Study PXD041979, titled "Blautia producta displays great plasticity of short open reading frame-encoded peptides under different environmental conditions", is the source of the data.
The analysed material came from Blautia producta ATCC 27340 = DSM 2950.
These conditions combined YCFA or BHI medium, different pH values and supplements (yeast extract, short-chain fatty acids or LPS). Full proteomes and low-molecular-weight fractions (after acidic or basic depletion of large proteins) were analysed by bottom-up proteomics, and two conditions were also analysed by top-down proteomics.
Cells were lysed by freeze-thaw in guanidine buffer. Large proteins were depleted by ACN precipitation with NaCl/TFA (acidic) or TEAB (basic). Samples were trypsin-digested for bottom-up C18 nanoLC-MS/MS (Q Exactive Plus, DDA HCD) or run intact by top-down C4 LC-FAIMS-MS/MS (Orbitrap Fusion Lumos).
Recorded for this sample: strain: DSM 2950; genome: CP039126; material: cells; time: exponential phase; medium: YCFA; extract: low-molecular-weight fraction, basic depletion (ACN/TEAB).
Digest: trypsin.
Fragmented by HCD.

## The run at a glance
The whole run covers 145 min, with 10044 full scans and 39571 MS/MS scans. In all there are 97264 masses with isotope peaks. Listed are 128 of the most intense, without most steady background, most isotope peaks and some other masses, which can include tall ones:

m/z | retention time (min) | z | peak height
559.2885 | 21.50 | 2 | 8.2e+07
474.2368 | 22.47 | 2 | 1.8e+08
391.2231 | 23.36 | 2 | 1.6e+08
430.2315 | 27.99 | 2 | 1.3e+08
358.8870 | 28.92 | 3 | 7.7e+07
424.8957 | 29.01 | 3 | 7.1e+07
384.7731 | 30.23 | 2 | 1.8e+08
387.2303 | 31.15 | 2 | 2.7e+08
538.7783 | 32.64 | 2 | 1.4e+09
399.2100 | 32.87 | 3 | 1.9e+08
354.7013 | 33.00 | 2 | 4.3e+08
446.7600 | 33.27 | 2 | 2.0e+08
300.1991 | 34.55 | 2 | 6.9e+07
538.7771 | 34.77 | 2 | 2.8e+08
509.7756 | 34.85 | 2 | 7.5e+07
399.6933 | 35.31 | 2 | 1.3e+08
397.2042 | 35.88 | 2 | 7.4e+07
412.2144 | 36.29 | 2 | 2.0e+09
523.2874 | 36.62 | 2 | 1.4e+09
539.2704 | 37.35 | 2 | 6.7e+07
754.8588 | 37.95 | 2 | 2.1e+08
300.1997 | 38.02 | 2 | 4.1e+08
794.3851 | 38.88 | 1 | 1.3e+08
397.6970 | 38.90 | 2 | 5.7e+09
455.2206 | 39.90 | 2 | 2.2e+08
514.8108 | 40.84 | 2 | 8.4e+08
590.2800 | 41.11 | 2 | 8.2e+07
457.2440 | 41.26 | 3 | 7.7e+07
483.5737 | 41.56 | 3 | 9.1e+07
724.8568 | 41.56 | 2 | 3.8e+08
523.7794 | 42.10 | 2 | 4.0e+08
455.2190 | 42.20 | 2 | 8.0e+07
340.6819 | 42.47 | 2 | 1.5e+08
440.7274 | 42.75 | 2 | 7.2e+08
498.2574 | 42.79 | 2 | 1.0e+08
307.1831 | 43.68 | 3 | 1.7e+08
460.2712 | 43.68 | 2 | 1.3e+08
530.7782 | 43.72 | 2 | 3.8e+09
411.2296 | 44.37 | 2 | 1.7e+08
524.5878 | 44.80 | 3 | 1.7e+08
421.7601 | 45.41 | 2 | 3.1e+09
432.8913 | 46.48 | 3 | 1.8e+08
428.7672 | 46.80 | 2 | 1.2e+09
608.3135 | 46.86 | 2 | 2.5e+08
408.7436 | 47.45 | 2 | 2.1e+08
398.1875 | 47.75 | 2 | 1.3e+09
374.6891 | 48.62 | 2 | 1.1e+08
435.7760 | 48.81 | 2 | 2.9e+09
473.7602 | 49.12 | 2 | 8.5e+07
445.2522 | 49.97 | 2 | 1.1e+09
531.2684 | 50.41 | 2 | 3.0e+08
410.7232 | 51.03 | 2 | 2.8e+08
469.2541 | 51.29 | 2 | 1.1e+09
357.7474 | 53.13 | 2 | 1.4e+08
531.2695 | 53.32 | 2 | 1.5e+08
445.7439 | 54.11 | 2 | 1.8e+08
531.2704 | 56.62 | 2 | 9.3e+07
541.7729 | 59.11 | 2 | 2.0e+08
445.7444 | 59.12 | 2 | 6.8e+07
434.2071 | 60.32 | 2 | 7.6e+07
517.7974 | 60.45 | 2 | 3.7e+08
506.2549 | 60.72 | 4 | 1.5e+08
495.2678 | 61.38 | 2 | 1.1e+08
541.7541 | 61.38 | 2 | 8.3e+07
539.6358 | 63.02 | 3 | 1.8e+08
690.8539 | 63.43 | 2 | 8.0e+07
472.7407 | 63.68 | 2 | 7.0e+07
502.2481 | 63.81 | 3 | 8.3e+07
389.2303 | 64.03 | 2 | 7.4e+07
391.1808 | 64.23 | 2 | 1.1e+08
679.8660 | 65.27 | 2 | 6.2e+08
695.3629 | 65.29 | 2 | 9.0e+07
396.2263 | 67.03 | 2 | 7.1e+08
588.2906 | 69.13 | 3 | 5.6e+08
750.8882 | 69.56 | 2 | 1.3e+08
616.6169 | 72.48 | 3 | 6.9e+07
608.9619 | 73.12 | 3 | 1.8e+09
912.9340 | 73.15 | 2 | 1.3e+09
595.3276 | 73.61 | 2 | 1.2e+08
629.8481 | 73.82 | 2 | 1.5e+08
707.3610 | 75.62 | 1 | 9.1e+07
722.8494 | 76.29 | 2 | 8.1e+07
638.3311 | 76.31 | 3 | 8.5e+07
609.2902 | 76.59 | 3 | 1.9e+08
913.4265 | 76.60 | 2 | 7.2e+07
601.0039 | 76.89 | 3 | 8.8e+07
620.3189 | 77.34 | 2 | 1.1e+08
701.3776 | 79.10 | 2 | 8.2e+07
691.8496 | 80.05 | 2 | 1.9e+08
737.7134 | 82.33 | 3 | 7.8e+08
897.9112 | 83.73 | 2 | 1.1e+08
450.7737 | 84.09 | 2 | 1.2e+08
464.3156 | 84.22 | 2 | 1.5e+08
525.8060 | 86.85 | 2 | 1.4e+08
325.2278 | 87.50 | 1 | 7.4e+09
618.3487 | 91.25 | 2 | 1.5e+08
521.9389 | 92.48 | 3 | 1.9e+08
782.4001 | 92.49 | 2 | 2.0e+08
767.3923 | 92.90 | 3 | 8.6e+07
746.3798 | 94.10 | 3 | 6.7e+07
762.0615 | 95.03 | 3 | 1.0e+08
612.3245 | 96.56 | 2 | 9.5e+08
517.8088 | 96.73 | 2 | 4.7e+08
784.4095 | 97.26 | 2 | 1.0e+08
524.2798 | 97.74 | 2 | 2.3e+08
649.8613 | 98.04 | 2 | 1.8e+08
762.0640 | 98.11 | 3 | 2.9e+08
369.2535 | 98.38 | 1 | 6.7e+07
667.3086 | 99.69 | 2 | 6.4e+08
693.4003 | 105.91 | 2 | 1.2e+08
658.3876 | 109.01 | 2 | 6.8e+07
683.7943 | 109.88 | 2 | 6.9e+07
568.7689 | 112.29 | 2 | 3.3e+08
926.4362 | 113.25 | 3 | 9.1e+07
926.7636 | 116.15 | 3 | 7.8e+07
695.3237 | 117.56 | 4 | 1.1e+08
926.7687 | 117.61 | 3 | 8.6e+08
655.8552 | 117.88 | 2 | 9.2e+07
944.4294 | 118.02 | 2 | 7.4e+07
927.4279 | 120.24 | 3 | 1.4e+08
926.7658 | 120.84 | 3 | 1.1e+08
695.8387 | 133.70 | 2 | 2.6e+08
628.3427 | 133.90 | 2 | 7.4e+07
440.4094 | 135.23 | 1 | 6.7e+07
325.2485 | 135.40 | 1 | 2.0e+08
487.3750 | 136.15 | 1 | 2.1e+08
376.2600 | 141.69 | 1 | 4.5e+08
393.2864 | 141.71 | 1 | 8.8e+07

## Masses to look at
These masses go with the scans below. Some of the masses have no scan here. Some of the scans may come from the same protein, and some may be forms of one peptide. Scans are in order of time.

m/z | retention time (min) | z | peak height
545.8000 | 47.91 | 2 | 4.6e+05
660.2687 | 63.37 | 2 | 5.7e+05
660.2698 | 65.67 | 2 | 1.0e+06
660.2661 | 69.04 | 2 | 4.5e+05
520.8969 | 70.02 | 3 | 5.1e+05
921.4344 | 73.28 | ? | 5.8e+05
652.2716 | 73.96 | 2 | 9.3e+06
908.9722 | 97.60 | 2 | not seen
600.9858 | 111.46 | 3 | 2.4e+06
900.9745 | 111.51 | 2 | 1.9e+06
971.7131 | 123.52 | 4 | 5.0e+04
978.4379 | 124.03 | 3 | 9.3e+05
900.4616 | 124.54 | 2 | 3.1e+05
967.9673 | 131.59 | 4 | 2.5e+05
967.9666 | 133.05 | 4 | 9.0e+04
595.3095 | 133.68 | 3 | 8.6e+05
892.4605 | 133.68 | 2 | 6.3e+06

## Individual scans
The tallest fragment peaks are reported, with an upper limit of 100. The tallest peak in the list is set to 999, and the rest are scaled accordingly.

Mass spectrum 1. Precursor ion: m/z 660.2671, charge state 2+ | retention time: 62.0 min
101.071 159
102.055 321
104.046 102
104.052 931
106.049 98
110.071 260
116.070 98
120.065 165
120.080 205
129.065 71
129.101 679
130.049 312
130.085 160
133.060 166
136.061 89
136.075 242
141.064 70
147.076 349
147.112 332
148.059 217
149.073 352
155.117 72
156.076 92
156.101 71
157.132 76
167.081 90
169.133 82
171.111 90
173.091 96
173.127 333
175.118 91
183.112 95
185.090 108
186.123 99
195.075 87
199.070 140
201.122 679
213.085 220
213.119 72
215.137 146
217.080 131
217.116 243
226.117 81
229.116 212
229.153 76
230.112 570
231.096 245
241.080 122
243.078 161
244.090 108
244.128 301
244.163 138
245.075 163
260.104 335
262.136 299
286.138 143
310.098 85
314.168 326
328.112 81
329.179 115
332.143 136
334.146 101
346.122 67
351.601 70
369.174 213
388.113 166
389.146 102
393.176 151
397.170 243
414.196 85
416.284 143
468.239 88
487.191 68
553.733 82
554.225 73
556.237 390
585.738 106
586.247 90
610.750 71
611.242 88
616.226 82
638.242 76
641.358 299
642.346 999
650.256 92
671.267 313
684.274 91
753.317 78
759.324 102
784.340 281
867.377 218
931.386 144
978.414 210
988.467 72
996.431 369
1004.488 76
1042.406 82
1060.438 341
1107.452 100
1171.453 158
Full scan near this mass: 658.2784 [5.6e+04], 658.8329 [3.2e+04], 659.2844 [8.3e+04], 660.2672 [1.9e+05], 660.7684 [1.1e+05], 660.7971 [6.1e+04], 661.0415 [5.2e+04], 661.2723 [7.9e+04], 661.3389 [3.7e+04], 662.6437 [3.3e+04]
Proposed sequence: MQEM[Oxidation]LDYMDK (near certain)
Protein: Aspartyl/glutamyl-tRNA(Asn/Gln) amidotransferase subunit C (gatC, A0ABX6J8X1)
Peak labels:
104.052 → Imm-M
129.101 → y1-H2O
556.237 → y4
996.431 → y8-CH4SO
1060.438 → y8
260.104 → b2
147.112 → y1
102.055 → Imm-E
671.267 → y5
244.128 → y2-H2O
262.136 → y2
784.340 → y6
136.075 → Imm-Y
243.078 → b2-NH3
130.085 → y1-NH3
101.071 → Imm-Q
1171.453 → y9-NH3
393.176 → y3
931.386 → y7
585.738 → y9-H2O²⁺
389.146 → b3
1042.406 → y8-H2O

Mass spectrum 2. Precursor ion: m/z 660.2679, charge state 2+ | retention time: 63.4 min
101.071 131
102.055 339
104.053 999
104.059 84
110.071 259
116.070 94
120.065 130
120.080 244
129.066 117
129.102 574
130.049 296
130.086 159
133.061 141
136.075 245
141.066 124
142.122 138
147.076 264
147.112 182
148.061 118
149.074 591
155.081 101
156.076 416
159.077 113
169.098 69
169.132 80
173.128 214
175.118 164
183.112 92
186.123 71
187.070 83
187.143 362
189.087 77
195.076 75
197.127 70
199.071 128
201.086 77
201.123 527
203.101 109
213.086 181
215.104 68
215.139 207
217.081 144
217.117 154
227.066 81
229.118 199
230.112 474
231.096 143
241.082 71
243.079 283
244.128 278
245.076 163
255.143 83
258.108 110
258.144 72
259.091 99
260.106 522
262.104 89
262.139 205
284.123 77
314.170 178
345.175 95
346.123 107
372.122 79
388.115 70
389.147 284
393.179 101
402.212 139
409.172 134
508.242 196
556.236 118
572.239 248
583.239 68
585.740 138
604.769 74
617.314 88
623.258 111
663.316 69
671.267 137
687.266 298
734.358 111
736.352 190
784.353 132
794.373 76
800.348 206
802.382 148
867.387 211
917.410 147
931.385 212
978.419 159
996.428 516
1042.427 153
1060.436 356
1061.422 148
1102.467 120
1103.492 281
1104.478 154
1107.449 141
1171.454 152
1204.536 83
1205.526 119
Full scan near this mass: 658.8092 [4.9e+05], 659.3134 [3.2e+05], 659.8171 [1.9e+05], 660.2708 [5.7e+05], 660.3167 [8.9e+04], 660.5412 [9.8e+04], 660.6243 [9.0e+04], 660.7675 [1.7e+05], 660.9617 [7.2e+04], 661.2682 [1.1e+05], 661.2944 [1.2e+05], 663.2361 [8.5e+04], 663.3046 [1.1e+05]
Same precursor as scan 1. A modification may sit on another residue here, which would move the fragments between the two sites. Shared peaks include scan 1's b2, b3, y1, y2, y7 and y8.
Proposed sequence: MQEMLDYM[Oxidation]DK (likely); or MQEM[Oxidation]LDYMDK (long shot)
These differ only in where the modification sits.
Protein: Aspartyl/glutamyl-tRNA(Asn/Gln) amidotransferase subunit C (gatC, A0ABX6J8X1)
Peak labels (top candidate):
104.053 → Imm-M
129.102 → y1-H2O
260.106 → b2
996.428 → y8-CH4SO
1060.436 → y8
102.055 → Imm-E
687.266 → y5
389.147 → b3
243.079 → b2-NH3
244.128 → y2-H2O
572.239 → y4
136.075 → Imm-Y
931.385 → y7
867.387 → y7-CH4SO
800.348 → y6
262.139 → y2
508.242 → y4-CH4SO
736.352 → y6-CH4SO
147.112 → y1
130.086 → y1-NH3
1042.427 → y8-H2O
1171.454 → y9-NH3
585.740 → y9-H2O²⁺
409.172 → y3
101.071 → Imm-Q
345.175 → y3-CH4SO
372.122 → b3-NH3

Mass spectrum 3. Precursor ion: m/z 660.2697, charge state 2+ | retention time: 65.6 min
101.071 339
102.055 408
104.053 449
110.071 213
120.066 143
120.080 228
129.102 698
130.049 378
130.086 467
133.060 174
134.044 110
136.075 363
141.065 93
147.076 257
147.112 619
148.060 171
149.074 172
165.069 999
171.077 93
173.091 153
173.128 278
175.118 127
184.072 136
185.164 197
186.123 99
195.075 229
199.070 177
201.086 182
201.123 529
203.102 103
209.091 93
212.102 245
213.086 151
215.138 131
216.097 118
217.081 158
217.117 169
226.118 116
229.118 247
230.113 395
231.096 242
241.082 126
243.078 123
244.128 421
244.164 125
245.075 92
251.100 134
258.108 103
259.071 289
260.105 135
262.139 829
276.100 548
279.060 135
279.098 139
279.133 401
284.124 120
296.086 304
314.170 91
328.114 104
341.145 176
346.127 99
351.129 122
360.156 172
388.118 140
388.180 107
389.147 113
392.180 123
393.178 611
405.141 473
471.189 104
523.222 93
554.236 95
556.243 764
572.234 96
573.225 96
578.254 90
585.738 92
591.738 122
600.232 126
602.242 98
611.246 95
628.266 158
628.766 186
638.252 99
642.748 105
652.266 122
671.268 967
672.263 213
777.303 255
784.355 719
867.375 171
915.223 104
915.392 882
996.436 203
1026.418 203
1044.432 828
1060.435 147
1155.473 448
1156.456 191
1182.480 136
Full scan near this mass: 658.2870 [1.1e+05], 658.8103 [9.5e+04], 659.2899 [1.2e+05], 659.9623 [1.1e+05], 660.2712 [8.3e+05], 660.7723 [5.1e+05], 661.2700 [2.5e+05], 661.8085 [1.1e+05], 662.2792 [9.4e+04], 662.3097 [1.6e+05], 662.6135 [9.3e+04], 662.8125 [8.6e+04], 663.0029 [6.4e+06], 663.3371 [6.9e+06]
The same precursor as scan 1, but 4 min later. A modification may sit on another residue here, which would move the fragments between the two sites. Recurring here: that scan's y1, y2, y3, y4, y5 and y6.
Proposed sequence: M[Oxidation]QEMLDYMDK (near certain)
Protein: Aspartyl/glutamyl-tRNA(Asn/Gln) amidotransferase subunit C (gatC, A0ABX6J8X1)
Peak labels:
671.268 → y5
915.392 → y7
262.139 → y2
1044.432 → y8
556.243 → y4
784.355 → y6
129.102 → y1-H2O
147.112 → y1
393.178 → y3
276.100 → b2
201.123 → internal LD-CO
405.141 → b3
130.086 → y1-NH3
104.053 → Imm-M
1155.473 → y9-NH3
244.128 → y2-H2O
102.055 → Imm-E
230.113 → internal QE-CO
136.075 → Imm-Y
101.071 → Imm-Q
259.071 → b2-NH3
229.118 → internal LD
212.102 → b2-CH4SO
1026.418 → y8-H2O
628.766 → p-CH4SO²⁺ M+1
341.145 → b3-CH4SO
360.156 → internal MLD
628.266 → p-CH4SO²⁺
388.118 → b3-NH3
279.098 → internal DY
251.100 → internal DY-CO
392.180 → internal LDY
389.147 → internal QEM
258.108 → internal QE
523.222 → internal MLDY

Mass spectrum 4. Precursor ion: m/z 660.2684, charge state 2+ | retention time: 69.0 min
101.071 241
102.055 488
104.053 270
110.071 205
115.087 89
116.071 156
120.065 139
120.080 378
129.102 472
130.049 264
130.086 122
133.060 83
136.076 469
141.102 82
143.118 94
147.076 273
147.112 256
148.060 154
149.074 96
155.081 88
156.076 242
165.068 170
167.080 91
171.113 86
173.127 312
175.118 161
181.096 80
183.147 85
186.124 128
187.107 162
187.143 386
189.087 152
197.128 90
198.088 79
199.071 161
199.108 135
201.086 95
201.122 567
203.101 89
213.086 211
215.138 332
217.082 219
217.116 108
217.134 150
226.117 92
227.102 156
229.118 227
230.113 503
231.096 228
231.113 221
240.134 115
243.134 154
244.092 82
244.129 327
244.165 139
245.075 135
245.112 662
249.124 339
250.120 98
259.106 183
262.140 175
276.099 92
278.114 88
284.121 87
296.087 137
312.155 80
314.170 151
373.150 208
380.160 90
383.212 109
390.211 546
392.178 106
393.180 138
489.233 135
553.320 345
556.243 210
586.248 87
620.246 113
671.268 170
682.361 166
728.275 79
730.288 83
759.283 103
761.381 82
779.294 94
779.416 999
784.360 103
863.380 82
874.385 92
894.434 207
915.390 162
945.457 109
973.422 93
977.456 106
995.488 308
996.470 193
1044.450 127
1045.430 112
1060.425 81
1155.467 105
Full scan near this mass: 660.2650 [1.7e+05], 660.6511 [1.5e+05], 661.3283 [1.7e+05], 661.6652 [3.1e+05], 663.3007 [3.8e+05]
Same precursor as scan 3, but 3 min later. The peaks in common include scan 3's y1, y2, y3, y4, y5, y6, y7 and y8.
Proposed sequence: M[Oxidation]QEMLDYMDK (near certain)
Protein: Aspartyl/glutamyl-tRNA(Asn/Gln) amidotransferase subunit C (gatC, A0ABX6J8X1)
Peak labels:
245.112 → y2-NH3
102.055 → Imm-E
129.102 → y1-H2O
136.076 → Imm-Y
244.129 → y2-H2O
104.053 → Imm-M
147.112 → y1
101.071 → Imm-Q
556.243 → y4
262.140 → y2
671.268 → y5
915.390 → y7
393.180 → y3
1044.450 → y8
130.086 → y1-NH3
1155.467 → y9-NH3
784.360 → y6
276.099 → b2

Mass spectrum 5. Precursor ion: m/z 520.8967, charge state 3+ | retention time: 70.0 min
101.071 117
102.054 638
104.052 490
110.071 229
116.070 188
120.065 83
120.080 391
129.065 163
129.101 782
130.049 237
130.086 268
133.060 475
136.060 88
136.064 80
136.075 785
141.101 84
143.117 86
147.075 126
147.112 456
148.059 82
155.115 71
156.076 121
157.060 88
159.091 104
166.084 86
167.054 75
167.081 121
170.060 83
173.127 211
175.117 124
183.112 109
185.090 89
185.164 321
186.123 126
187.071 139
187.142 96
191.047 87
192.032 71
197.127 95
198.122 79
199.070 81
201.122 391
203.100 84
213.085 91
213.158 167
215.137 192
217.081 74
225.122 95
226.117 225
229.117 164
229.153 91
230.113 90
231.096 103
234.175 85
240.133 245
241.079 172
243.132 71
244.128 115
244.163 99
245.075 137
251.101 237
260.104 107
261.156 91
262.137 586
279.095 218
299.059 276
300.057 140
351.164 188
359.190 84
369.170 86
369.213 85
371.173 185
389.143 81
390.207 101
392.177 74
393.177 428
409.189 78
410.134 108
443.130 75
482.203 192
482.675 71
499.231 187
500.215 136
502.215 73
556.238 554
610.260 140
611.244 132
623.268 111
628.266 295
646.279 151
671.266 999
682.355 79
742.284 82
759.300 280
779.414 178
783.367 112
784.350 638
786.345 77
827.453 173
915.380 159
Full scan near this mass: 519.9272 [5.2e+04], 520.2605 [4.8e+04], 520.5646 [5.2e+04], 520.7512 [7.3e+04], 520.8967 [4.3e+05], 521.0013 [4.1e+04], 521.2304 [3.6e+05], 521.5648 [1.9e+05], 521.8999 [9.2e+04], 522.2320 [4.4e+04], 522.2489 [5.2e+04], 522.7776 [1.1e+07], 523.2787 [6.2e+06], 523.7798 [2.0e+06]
Compared with scan 3, the neutral mass is about 241.14 Da heavier. Shared peaks include that scan's y1, y2, y3, y4, y5, y6 and y7. Moved by the same mass: that scan's b3 to 646.279 (b5 here).
Proposed sequence: EKMQEMLDYMDK (near certain)
Protein: Aspartyl/glutamyl-tRNA(Asn/Gln) amidotransferase subunit C (gatC, A0ABX6J8X1)
Peak labels:
671.266 → y5
136.075 → Imm-Y
129.101 → y1-H2O
784.350 → y6
102.054 → a1
262.137 → y2
556.238 → y4
104.052 → Imm-M
147.112 → y1
393.177 → y3
628.266 → b5-H2O
759.300 → b6-H2O
130.086 → y1-NH3
240.133 → b2-H2O
499.231 → b4-H2O
371.173 → b3-H2O
915.380 → y7
646.279 → b5
500.215 → b4-NH3
101.071 → Imm-Q
244.128 → y2-H2O
410.134 → internal DYM
389.143 → internal MQE
392.177 → internal LDY

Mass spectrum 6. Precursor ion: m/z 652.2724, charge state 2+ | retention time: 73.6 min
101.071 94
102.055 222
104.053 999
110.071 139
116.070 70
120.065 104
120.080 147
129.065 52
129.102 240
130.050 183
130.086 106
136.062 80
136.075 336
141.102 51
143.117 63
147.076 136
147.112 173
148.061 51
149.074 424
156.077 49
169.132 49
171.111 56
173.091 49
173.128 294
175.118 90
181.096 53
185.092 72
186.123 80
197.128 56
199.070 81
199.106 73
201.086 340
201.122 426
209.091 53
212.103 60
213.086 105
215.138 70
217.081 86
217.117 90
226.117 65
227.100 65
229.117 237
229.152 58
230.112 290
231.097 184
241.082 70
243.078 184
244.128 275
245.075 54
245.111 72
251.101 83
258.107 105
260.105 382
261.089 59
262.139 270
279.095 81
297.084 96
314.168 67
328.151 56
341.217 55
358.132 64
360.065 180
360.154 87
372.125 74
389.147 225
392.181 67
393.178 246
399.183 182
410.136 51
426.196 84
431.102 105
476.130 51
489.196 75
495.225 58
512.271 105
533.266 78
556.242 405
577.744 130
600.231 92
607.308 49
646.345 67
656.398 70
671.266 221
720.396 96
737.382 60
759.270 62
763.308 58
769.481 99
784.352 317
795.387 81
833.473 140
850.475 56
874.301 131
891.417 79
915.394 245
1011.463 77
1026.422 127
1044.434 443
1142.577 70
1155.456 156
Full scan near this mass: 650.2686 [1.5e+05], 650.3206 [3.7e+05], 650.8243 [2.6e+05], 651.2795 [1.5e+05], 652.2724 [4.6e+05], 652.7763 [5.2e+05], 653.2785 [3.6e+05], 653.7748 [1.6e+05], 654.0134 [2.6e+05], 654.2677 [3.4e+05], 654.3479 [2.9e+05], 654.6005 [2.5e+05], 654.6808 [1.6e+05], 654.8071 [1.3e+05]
Against scan 1, this peptide measures about 15.99 Da lighter. The peaks in common include scan 1's b2, b3, y1, y2, y3, y4, y5 and y6. Shifted by that mass: that scan's y7 to 915.394, y8 to 1044.434.
Proposed sequence: MQEMLDYMDK (near certain)
Protein: Aspartyl/glutamyl-tRNA(Asn/Gln) amidotransferase subunit C (gatC, A0ABX6J8X1)
Peak labels:
104.053 → Imm-M
1044.434 → y8
556.242 → y4
260.105 → b2
136.075 → Imm-Y
784.352 → y6
244.128 → y2-H2O
262.139 → y2
393.178 → y3
915.394 → y7
129.102 → y1-H2O
389.147 → b3
102.055 → Imm-E
671.266 → y5
243.078 → b2-NH3
147.112 → y1
1155.456 → y9-NH3
577.744 → y9-H2O²⁺
1026.422 → y8-H2O
130.086 → y1-NH3
101.071 → Imm-Q
489.196 → internal EMLD
372.125 → b3-NH3
245.111 → y2-NH3
392.181 → internal LDY
410.136 → internal DYM

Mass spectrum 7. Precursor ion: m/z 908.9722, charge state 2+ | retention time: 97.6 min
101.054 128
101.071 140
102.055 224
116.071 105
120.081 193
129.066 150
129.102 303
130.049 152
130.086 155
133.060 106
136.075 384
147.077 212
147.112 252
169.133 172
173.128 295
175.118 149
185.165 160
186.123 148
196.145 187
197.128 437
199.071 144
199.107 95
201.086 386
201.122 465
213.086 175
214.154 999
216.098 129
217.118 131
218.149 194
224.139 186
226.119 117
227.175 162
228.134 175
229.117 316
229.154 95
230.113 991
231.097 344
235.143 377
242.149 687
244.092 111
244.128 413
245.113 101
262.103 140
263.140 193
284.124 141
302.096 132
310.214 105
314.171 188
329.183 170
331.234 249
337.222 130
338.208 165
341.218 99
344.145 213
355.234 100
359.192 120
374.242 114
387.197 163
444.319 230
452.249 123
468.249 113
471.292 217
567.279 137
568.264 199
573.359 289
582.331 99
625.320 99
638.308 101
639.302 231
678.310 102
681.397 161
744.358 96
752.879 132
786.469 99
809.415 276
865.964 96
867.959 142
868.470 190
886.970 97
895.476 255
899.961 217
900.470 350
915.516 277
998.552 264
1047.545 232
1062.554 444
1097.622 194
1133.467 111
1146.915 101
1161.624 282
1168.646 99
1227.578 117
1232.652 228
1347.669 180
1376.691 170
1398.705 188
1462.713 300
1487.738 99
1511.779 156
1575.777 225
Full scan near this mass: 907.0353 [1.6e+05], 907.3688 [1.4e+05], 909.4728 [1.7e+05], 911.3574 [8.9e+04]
Proposed sequence: QIIDDAVM[Oxidation]ENVEILAK (near certain)
Protein: Aspartyl/glutamyl-tRNA(Asn/Gln) amidotransferase subunit C (gatC, A0ABX6J8X1)
Peak labels:
214.154 → a2
242.149 → b2
201.122 → y2-NH3
1062.554 → y9
900.470 → p-NH3²⁺
129.102 → y1-H2O
1462.713 → y13
573.359 → y5
1161.624 → y10
915.516 → y8
998.552 → y9-CH4SO
147.112 → y1
331.234 → y3
639.302 → b6-NH3
444.319 → y4
1232.652 → y11
1575.777 → y14
102.055 → Imm-E
899.961 → p-H2O²⁺
344.145 → internal IDD
568.264 → b5-NH3
218.149 → y2
1097.622 → y10-CH4SO
1398.705 → y13-CH4SO
224.139 → b2-H2O
1347.669 → y12
338.208 → b3-NH3
130.086 → y1-NH3
101.071 → a1
567.279 → b5-H2O
302.096 → internal DDA
337.222 → b3-H2O
452.249 → b4-H2O
638.308 → b6-H2O
355.234 → b3
786.469 → y7

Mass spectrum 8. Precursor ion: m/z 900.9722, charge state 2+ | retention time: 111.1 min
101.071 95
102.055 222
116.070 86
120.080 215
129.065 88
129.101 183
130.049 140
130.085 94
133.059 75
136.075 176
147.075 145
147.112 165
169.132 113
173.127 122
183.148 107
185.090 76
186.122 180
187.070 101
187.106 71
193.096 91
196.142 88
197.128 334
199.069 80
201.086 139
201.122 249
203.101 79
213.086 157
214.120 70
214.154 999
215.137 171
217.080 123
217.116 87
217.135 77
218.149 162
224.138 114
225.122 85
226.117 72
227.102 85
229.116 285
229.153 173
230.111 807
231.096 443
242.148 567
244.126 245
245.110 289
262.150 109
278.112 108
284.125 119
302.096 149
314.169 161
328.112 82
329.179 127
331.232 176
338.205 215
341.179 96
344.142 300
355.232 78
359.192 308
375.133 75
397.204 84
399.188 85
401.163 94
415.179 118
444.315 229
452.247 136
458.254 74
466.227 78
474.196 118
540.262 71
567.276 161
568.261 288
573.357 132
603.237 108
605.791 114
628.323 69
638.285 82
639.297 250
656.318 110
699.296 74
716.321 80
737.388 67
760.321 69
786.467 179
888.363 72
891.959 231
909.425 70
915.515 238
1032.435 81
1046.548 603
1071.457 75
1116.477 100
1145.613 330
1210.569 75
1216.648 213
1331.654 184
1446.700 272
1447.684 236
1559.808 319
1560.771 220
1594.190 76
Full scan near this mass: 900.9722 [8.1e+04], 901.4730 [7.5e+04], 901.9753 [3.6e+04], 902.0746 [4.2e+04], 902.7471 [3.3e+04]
Compared with scan 7, the neutral mass is about 16.00 Da lighter. Shared peaks include that scan's b3, y1, y2, y3, y4, y5, y7 and y8. Shifted by that mass: that scan's y9 to 1046.548, y10 to 1145.613, y11 to 1216.648, y13 to 1446.700.
Proposed sequence: QIIDDAVMENVEILAK (near certain)
Protein: Aspartyl/glutamyl-tRNA(Asn/Gln) amidotransferase subunit C (gatC, A0ABX6J8X1)
Peak labels:
214.154 → a2
1046.548 → y9
242.148 → b2
1145.613 → y10
344.142 → internal IDD
568.261 → b5-NH3
229.116 → internal ID
1446.700 → y13
639.297 → b6-NH3
201.122 → y2-NH3
915.515 → y8
891.959 → p-H2O²⁺
444.315 → y4
102.055 → Imm-E
338.205 → b3-NH3
1216.648 → y11
129.101 → y1-H2O
786.467 → y7
331.232 → y3
147.112 → y1
218.149 → y2
567.276 → b5-H2O
302.096 → internal DDA
452.247 → b4-H2O
573.357 → y5
415.179 → internal IDDA
474.196 → internal VMEN
224.138 → b2-H2O
656.318 → b6
187.070 → internal DA
101.071 → a1
130.085 → y1-NH3
401.163 → internal DDAV
225.122 → b2-NH3
355.232 → b3
1210.569 → b11-H2O
375.133 → internal MEN
458.254 → y8²⁺
628.323 → a6

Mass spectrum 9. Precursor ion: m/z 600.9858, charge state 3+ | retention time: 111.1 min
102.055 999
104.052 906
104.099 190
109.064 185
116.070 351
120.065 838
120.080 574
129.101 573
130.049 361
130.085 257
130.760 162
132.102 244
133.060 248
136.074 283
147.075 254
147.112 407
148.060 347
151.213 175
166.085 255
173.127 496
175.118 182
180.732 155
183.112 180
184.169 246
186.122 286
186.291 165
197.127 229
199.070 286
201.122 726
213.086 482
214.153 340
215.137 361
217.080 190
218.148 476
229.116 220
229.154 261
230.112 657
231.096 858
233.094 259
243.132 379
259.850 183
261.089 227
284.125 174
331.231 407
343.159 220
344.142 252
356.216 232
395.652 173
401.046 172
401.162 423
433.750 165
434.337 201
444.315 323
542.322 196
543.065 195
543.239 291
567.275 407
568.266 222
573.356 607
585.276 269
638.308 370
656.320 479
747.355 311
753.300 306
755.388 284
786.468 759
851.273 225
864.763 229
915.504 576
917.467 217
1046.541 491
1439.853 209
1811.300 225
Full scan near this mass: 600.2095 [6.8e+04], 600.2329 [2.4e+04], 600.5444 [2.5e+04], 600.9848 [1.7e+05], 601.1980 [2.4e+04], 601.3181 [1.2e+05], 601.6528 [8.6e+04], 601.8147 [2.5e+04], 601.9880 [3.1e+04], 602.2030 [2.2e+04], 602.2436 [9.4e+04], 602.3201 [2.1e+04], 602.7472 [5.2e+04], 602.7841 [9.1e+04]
The same neutral mass as scan 8, at another charge and at about the same time. Shared peaks include scan 8's y1, y2, y3, y4, y5, y7, y8 and y9.
Proposed sequence: QIIDDAVMENVEILAK (near certain)
Protein: Aspartyl/glutamyl-tRNA(Asn/Gln) amidotransferase subunit C (gatC, A0ABX6J8X1)
Peak labels:
102.055 → Imm-E
104.052 → Imm-M
786.468 → y7
201.122 → y2-NH3
573.356 → y5
915.504 → y8
129.101 → y1-H2O
1046.541 → y9
656.320 → b6
218.148 → y2
401.162 → internal DDAV
147.112 → y1
331.231 → y3
567.275 → b5-H2O
638.308 → b6-H2O
214.153 → a2
444.315 → y4
755.388 → b7
130.085 → y1-NH3
344.142 → internal IDD
356.216 → internal EIL
343.159 → internal ENV

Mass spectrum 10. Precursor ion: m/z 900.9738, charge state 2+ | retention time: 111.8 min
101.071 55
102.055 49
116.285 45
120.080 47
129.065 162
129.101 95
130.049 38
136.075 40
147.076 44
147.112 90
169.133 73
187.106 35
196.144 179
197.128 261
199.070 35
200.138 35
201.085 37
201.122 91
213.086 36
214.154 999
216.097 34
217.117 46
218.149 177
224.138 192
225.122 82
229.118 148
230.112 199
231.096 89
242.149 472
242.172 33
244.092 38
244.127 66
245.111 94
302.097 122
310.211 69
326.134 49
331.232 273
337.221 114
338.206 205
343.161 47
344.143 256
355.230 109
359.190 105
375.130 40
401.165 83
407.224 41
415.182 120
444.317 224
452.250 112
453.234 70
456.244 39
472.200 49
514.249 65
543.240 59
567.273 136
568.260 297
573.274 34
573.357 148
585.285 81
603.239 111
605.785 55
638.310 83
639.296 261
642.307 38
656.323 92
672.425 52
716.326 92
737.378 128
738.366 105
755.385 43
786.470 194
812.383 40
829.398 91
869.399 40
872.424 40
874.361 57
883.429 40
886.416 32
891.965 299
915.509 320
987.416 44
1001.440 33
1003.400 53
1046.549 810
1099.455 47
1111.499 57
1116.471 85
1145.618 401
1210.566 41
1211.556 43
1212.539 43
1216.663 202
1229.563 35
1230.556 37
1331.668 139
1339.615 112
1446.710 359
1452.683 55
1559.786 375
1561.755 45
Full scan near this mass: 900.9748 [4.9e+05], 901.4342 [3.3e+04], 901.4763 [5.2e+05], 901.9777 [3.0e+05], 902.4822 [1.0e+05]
The same neutral mass as scan 9, at another charge. Shared peaks include scan 9's y1, y2, y3, y4, y5, y7, y8 and y9.
Proposed sequence: QIIDDAVMENVEILAK (near certain)
Protein: Aspartyl/glutamyl-tRNA(Asn/Gln) amidotransferase subunit C (gatC, A0ABX6J8X1)
Peak labels:
214.154 → a2
1046.549 → y9
242.149 → b2
1145.618 → y10
1559.786 → y14
1446.710 → y13
915.509 → y8
891.965 → p-H2O²⁺
568.260 → b5-NH3
331.232 → y3
639.296 → b6-NH3
344.143 → internal IDD
444.317 → y4
338.206 → b3-NH3
1216.663 → y11
786.470 → y7
224.138 → b2-H2O
218.149 → y2
573.357 → y5
229.118 → internal ID
1331.668 → y12
567.273 → b5-H2O
737.378 → b7-H2O
302.097 → internal DDA
415.182 → internal IDDA
337.221 → b3-H2O
1339.615 → b12-H2O
452.250 → b4-H2O
355.230 → b3
738.366 → b7-NH3
129.101 → y1-H2O
656.323 → b6
201.122 → y2-NH3
147.112 → y1
401.165 → internal DDAV
638.310 → b6-H2O
225.122 → b2-NH3
585.285 → b5
453.234 → b4-NH3
1111.499 → b10-H2O
1452.683 → b13-H2O
101.071 → a1
672.425 → y6
472.200 → internal ENVE
102.055 → Imm-E
343.161 → internal ENV
755.385 → b7
1211.556 → b11-NH3
1210.566 → b11-H2O
375.130 → internal MEN
869.399 → b8-NH3
456.244 → internal NVEI
244.092 → internal EN
200.138 → y2-H2O
216.097 → internal EN-CO

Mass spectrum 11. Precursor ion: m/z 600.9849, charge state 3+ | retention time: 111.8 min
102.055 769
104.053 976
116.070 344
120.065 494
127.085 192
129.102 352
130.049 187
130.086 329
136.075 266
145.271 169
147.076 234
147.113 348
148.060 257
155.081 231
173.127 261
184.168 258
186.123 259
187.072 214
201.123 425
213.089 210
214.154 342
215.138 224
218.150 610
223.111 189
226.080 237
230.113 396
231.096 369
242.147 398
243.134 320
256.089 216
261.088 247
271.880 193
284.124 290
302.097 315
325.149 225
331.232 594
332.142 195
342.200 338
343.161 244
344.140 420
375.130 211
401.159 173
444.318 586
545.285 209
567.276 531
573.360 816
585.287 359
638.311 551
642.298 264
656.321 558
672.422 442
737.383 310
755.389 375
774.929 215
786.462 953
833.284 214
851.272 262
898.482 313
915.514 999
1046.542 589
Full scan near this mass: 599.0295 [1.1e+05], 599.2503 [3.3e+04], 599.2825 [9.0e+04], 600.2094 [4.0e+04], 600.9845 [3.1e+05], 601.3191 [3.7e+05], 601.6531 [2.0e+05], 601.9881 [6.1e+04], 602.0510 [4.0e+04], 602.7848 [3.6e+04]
The same neutral mass as scan 10, in a different charge state and at about the same time. Shared peaks include scan 10's y2, y3, y4, y5, y6, y7, y8 and y9.
Proposed sequence: QIIDDAVMENVEILAK (near certain)
Protein: Aspartyl/glutamyl-tRNA(Asn/Gln) amidotransferase subunit C (gatC, A0ABX6J8X1)
Peak labels:
915.514 → y8
104.053 → Imm-M
786.462 → y7
573.360 → y5
102.055 → Imm-E
218.150 → y2
331.232 → y3
1046.542 → y9
444.318 → y4
656.321 → b6
638.311 → b6-H2O
567.276 → b5-H2O
672.422 → y6
201.123 → y2-NH3
242.147 → b2
755.389 → b7
585.287 → b5
129.102 → y1-H2O
147.113 → y1
214.154 → a2
342.200 → internal IID
130.086 → y1-NH3
243.134 → internal EI
302.097 → internal DDA
898.482 → y8-NH3
737.383 → b7-H2O
261.088 → internal ME
343.161 → internal ENV
325.149 → internal ENV-H2O
215.138 → internal EI-CO
187.072 → internal DA
375.130 → internal MEN

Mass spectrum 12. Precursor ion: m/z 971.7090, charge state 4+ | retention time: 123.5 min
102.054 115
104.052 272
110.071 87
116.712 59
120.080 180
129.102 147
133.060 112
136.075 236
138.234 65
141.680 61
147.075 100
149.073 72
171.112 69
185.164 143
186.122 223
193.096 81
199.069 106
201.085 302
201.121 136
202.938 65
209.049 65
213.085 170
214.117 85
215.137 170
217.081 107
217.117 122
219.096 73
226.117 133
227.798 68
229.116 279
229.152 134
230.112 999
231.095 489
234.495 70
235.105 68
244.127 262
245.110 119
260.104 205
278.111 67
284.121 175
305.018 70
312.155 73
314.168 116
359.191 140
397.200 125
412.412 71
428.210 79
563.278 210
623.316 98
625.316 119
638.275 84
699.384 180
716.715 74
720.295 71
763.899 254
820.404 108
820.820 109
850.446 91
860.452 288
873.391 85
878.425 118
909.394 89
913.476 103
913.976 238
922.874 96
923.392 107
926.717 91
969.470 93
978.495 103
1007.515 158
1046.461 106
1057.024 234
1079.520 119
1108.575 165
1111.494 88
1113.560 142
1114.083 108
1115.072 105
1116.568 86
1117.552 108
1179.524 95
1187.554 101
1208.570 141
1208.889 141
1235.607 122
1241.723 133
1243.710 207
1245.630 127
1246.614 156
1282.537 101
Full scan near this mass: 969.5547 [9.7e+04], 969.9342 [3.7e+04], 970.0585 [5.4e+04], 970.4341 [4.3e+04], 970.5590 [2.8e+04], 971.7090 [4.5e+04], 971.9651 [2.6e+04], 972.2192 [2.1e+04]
Proposed sequence: MQEM[Oxidation]LDYMDKLN[Deamidated]ELGTEGIEPLAHTFPVENVFR (toss-up); or MQEMLDYM[Oxidation]DKLN[Deamidated]ELGTEGIEPLAHTFPVENVFR (toss-up)
These differ only in where the modification sits.
Protein: Aspartyl/glutamyl-tRNA(Asn/Gln) amidotransferase subunit C (gatC, A0ABX6J8X1)
Peak labels (top candidate):
860.452 → y7
104.052 → Imm-M
763.899 → y13²⁺
136.075 → Imm-Y
1057.024 → y19²⁺
260.104 → b2
120.080 → Imm-F
1108.575 → y9
1007.515 → y8
1113.560 → y20²⁺
1208.889 → y31³⁺
1245.630 → y10
1235.607 → y22²⁺
102.054 → Imm-E
820.820 → b13-H2O²⁺
913.476 → y16²⁺
623.316 → y10²⁺
1179.524 → b20²⁺
969.470 → y17-NH3²⁺
110.071 → Imm-H

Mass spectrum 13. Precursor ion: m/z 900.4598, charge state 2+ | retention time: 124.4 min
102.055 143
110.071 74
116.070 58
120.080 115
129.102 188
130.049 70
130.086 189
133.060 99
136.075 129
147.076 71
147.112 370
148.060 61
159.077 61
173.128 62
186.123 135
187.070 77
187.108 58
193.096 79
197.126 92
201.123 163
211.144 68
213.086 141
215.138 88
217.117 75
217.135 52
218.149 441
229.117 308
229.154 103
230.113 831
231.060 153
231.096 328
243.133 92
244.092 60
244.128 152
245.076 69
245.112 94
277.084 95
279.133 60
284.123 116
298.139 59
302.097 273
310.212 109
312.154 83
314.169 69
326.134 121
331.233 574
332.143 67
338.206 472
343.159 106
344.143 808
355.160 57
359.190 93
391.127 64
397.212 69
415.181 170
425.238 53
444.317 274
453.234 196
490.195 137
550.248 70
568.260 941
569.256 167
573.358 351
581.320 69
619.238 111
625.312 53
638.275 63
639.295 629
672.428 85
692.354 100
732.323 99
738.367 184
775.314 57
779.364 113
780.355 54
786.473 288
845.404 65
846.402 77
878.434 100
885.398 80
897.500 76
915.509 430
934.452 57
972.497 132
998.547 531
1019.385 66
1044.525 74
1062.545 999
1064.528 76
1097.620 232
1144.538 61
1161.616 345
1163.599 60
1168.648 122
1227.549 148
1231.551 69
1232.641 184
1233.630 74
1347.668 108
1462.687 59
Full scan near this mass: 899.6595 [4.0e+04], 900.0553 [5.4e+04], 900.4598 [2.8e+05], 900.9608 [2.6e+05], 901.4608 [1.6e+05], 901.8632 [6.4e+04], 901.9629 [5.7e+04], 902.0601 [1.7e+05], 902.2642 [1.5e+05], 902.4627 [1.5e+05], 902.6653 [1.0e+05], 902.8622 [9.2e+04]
Against scan 7, this peptide measures about 17.02 Da lighter. Shared peaks include scan 7's y5, y7, y8, y9, y10, y11, y12 and y13. Shifted by that mass: that scan's b3 to 338.206.
Proposed sequence: [Gln->pyro-Glu]-QIIDDAVM[Oxidation]ENVEILAK (near certain)
Protein: Aspartyl/glutamyl-tRNA(Asn/Gln) amidotransferase subunit C (gatC, A0ABX6J8X1)
Peak labels:
1062.545 → y9
568.260 → b5
344.143 → internal IDD
639.295 → b6
331.233 → y3
998.547 → y9-CH4SO
338.206 → b3
218.149 → y2
915.509 → y8
147.112 → y1
573.358 → y5
1161.616 → y10
229.117 → internal ID
786.473 → y7
444.317 → y4
302.097 → internal DDA
1097.620 → y10-CH4SO
453.234 → b4
130.086 → y1-NH3
129.102 → y1-H2O
1232.641 → y11
738.367 → b7
415.181 → internal IDDA
201.123 → y2-NH3
231.060 → internal DD
1227.549 → b11
102.055 → Imm-E
490.195 → internal VM[Oxidation]EN
1168.648 → y11-CH4SO
310.212 → a3
1347.668 → y12
343.159 → internal ENV
277.084 → internal M[Oxidation]E
197.126 → a2
243.133 → internal EI
215.138 → internal EI-CO
672.428 → y6
885.398 → b8
187.070 → internal DA
897.500 → y8-H2O
1044.525 → y9-H2O
550.248 → b5-H2O
391.127 → internal M[Oxidation]EN
159.077 → internal DA-CO
244.092 → internal EN
1462.687 → y13
425.238 → a4

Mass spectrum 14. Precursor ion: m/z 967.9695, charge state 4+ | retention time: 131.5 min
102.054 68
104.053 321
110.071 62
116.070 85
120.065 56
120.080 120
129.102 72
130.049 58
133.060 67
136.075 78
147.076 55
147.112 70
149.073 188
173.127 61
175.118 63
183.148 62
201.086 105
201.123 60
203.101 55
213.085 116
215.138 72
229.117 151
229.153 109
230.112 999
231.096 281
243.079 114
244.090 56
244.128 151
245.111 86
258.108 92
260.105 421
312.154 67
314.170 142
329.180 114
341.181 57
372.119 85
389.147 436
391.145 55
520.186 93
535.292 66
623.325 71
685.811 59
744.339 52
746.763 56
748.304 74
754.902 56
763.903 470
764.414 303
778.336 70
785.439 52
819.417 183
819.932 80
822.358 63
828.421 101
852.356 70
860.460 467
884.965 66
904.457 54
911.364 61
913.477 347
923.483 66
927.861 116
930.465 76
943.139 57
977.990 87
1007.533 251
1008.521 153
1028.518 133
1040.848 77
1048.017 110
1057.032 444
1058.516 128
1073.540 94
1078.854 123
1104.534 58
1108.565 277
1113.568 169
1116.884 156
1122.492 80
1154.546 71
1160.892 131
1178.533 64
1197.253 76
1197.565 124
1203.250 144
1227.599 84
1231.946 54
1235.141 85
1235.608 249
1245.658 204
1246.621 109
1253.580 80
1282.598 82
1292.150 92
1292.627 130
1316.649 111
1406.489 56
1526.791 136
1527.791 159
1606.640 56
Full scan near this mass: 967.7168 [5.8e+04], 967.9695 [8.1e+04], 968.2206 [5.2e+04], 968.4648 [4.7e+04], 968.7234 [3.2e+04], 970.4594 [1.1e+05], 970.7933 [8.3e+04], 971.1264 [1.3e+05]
Proposed sequence: MQEMLDYMDKLN[Deamidated]ELGTEGIEPLAHTFPVENVFR selected as M+1 (likely); or MQEMLDYMDKLNELGTEGIEPLAHTFPVENVFR selected as M+2 (long shot)
The 1 Da shift has two readings: isotope or deamidation.
Protein: Aspartyl/glutamyl-tRNA(Asn/Gln) amidotransferase subunit C (gatC, A0ABX6J8X1)
Peak labels (top candidate):
230.112 → internal QE-CO
763.903 → y13²⁺
860.460 → y7
1057.032 → y19²⁺
389.147 → b3
260.105 → b2
913.477 → y16²⁺
104.053 → Imm-M
231.096 → internal TE
1108.565 → y9
1007.533 → y8
1235.608 → y22²⁺
1245.658 → y10
819.417 → y14-H2O²⁺
1113.568 → y20²⁺
1527.791 → y13 M+1
1116.884 → y29³⁺
244.128 → internal DK
229.117 → internal LD
1526.791 → y13
1028.518 → y18²⁺
120.080 → Imm-F
213.085 → internal TE-H2O
243.079 → b2-NH3
1316.649 → y11
1048.017 → y19-H2O²⁺
828.421 → y14²⁺
520.186 → b4
1292.150 → y23²⁺
258.108 → internal QE
977.990 → y17²⁺
372.119 → b3-NH3
1227.599 → y10-H2O
819.932 → y14-NH3²⁺
136.075 → Imm-Y
1040.848 → y27³⁺
748.304 → b6
623.325 → y10²⁺
102.054 → Imm-E
535.292 → y4
884.965 → y15²⁺
175.118 → y1
110.071 → Imm-H
911.364 → b7
201.123 → internal LD-CO
754.902 → y13-H2O²⁺
244.090 → internal EN
203.101 → internal TE-CO
904.457 → y24³⁺

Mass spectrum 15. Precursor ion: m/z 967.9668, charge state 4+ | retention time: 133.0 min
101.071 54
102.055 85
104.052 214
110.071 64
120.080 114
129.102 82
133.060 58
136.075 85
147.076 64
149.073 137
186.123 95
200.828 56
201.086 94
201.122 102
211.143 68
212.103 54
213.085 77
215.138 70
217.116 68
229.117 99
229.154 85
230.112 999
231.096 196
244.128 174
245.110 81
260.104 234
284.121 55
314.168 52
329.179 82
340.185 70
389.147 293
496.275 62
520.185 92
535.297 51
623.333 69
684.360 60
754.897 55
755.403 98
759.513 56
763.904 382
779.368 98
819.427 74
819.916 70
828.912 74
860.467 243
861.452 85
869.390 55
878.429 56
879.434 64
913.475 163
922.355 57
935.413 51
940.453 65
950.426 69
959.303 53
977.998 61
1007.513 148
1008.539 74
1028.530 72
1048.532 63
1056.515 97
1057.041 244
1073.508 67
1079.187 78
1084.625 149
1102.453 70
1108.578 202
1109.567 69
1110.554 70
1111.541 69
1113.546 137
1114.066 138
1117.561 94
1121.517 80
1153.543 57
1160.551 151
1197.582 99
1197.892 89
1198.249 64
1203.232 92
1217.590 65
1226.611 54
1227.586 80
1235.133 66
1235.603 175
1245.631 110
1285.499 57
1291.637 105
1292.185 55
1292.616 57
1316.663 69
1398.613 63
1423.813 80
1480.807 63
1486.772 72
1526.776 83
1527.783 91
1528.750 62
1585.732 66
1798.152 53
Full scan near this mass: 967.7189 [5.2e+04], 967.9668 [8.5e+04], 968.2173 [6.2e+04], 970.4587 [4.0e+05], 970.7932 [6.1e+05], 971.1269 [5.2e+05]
Proposed sequence: MQEMLDYMDKLNELGTEGIEPLAHTFPVENVFR selected as M+2 (likely); or MQEMLDYMDKLN[Deamidated]ELGTEGIEPLAHTFPVENVFR selected as M+1 (long shot)
The 1 Da shift has two readings: isotope or deamidation.
Protein: Aspartyl/glutamyl-tRNA(Asn/Gln) amidotransferase subunit C (gatC, A0ABX6J8X1)
Peak labels (top candidate):
763.904 → y13²⁺
389.147 → b3
1057.041 → y19²⁺
860.467 → y7
260.104 → b2
104.052 → Imm-M
1108.578 → y9
913.475 → y16²⁺
1007.513 → y8
120.080 → Imm-F
1245.631 → y10
755.403 → y13-NH3²⁺
520.185 → b4
1203.232 → y31³⁺
861.452 → y23³⁺
136.075 → Imm-Y
102.055 → Imm-E
819.427 → y14-H2O²⁺
1028.530 → y18²⁺
819.916 → y14-NH3²⁺
340.185 → internal IEP
1316.663 → y11
1111.541 → b29³⁺
623.333 → y10²⁺
1235.133 → y22²⁺
110.071 → Imm-H
1398.613 → b11
1048.532 → y19-NH3²⁺
977.998 → y17²⁺
869.390 → b14-NH3²⁺
754.897 → y13-H2O²⁺
101.071 → Imm-Q
1226.611 → y22-NH3²⁺
535.297 → y4

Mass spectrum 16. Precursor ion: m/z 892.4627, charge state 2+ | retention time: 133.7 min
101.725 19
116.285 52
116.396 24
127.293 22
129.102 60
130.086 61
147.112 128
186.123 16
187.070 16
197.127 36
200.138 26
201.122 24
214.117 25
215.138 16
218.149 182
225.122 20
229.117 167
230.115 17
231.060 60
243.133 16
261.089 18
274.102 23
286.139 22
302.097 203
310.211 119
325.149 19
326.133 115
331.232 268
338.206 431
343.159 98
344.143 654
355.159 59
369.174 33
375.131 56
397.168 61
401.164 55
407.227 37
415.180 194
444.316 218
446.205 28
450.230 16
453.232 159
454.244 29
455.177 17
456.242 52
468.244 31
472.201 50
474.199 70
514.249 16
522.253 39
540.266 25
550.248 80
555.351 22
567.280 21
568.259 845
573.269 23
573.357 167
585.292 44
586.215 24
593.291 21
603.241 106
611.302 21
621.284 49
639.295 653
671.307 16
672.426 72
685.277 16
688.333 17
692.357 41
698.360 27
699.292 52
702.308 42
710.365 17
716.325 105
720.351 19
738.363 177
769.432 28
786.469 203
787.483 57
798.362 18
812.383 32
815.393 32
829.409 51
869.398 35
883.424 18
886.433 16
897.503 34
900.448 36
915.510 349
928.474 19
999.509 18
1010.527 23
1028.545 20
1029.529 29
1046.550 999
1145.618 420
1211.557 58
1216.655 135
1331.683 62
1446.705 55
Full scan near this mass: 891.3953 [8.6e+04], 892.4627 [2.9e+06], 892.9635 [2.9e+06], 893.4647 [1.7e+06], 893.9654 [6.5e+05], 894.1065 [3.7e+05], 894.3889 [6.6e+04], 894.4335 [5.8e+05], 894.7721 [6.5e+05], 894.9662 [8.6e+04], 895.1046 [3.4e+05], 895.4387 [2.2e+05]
Relative to scan 13, the neutral mass is about 15.99 Da lighter. Recurring here: that scan's y1, y2, y3, y4, y5, y6, y7 and y8. Moved by the same mass: that scan's b8 to 869.398, b11 to 1211.557, y9 to 1046.550, y10 to 1145.618, y11 to 1216.655.
Proposed sequence: [Gln->pyro-Glu]-QIIDDAVMENVEILAK (near certain)
Protein: Aspartyl/glutamyl-tRNA(Asn/Gln) amidotransferase subunit C (gatC, A0ABX6J8X1)
Peak labels:
1046.550 → y9
568.259 → b5
344.143 → internal IDD
639.295 → b6
338.206 → b3
1145.618 → y10
915.510 → y8
331.232 → y3
444.316 → y4
786.469 → y7
302.097 → internal DDA
415.180 → internal IDDA
218.149 → y2
738.363 → b7
229.117 → internal ID
573.357 → y5
453.232 → b4
1216.655 → y11
147.112 → y1
310.211 → a3
343.159 → internal ENV
550.248 → b5-H2O
672.426 → y6
474.199 → internal VMEN
1331.683 → y12
130.086 → y1-NH3
231.060 → internal DD
129.102 → y1-H2O
1211.557 → b11
375.131 → internal MEN
401.164 → internal DDAV
1446.705 → y13
456.242 → internal NVEI
472.201 → internal ENVE
621.284 → b6-H2O
197.127 → a2
869.398 → b8
897.503 → y8-H2O
1029.529 → y9-NH3
200.138 → y2-H2O
540.266 → a5
214.117 → internal NV
201.122 → y2-NH3
286.139 → internal DAV
555.351 → y5-H2O
611.302 → a6
225.122 → b2
1028.545 → y9-H2O
325.149 → internal ENV-H2O
720.351 → b7-H2O
261.089 → internal ME
710.365 → a7
187.070 → internal DA
243.133 → internal EI
215.138 → internal EI-CO
186.123 → internal NV-CO

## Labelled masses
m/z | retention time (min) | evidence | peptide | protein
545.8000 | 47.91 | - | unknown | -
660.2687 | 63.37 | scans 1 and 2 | MQEM[Oxidation]LDYMDK | gatC
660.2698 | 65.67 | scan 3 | M[Oxidation]QEMLDYMDK | gatC
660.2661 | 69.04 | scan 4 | M[Oxidation]QEMLDYMDK | gatC
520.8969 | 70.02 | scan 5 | EKMQEMLDYMDK | gatC
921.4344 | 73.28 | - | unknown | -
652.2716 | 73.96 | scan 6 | MQEMLDYMDK | gatC
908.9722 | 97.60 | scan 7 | QIIDDAVM[Oxidation]ENVEILAK | gatC
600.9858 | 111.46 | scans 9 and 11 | QIIDDAVMENVEILAK | gatC
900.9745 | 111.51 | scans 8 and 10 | QIIDDAVMENVEILAK | gatC
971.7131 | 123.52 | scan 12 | MQEM[Oxidation]LDYMDKLN[Deamidated]ELGTEGIEPLAHTFPVENVFR (site uncertain) | gatC
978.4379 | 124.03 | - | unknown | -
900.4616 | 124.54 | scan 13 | [Gln->pyro-Glu]-QIIDDAVM[Oxidation]ENVEILAK | gatC
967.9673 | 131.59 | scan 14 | MQEMLDYMDKLN[Deamidated]ELGTEGIEPLAHTFPVENVFR selected as M+1 (uncertain) | gatC
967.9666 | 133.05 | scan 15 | MQEMLDYMDKLNELGTEGIEPLAHTFPVENVFR selected as M+2 (uncertain) | gatC
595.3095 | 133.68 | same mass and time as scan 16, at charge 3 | [Gln->pyro-Glu]-QIIDDAVMENVEILAK | gatC
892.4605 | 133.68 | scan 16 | [Gln->pyro-Glu]-QIIDDAVMENVEILAK | gatC

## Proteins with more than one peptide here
- Scans 1, 2, 3, 4, 5, 6, 7, 8, 9, 10, 11, 12, 13, 14, 15 and 16: 4 peptides of Aspartyl/glutamyl-tRNA(Asn/Gln) amidotransferase subunit C (gatC, A0ABX6J8X1). These scans cover residues 4-19 and 32-66 of its 98 residues.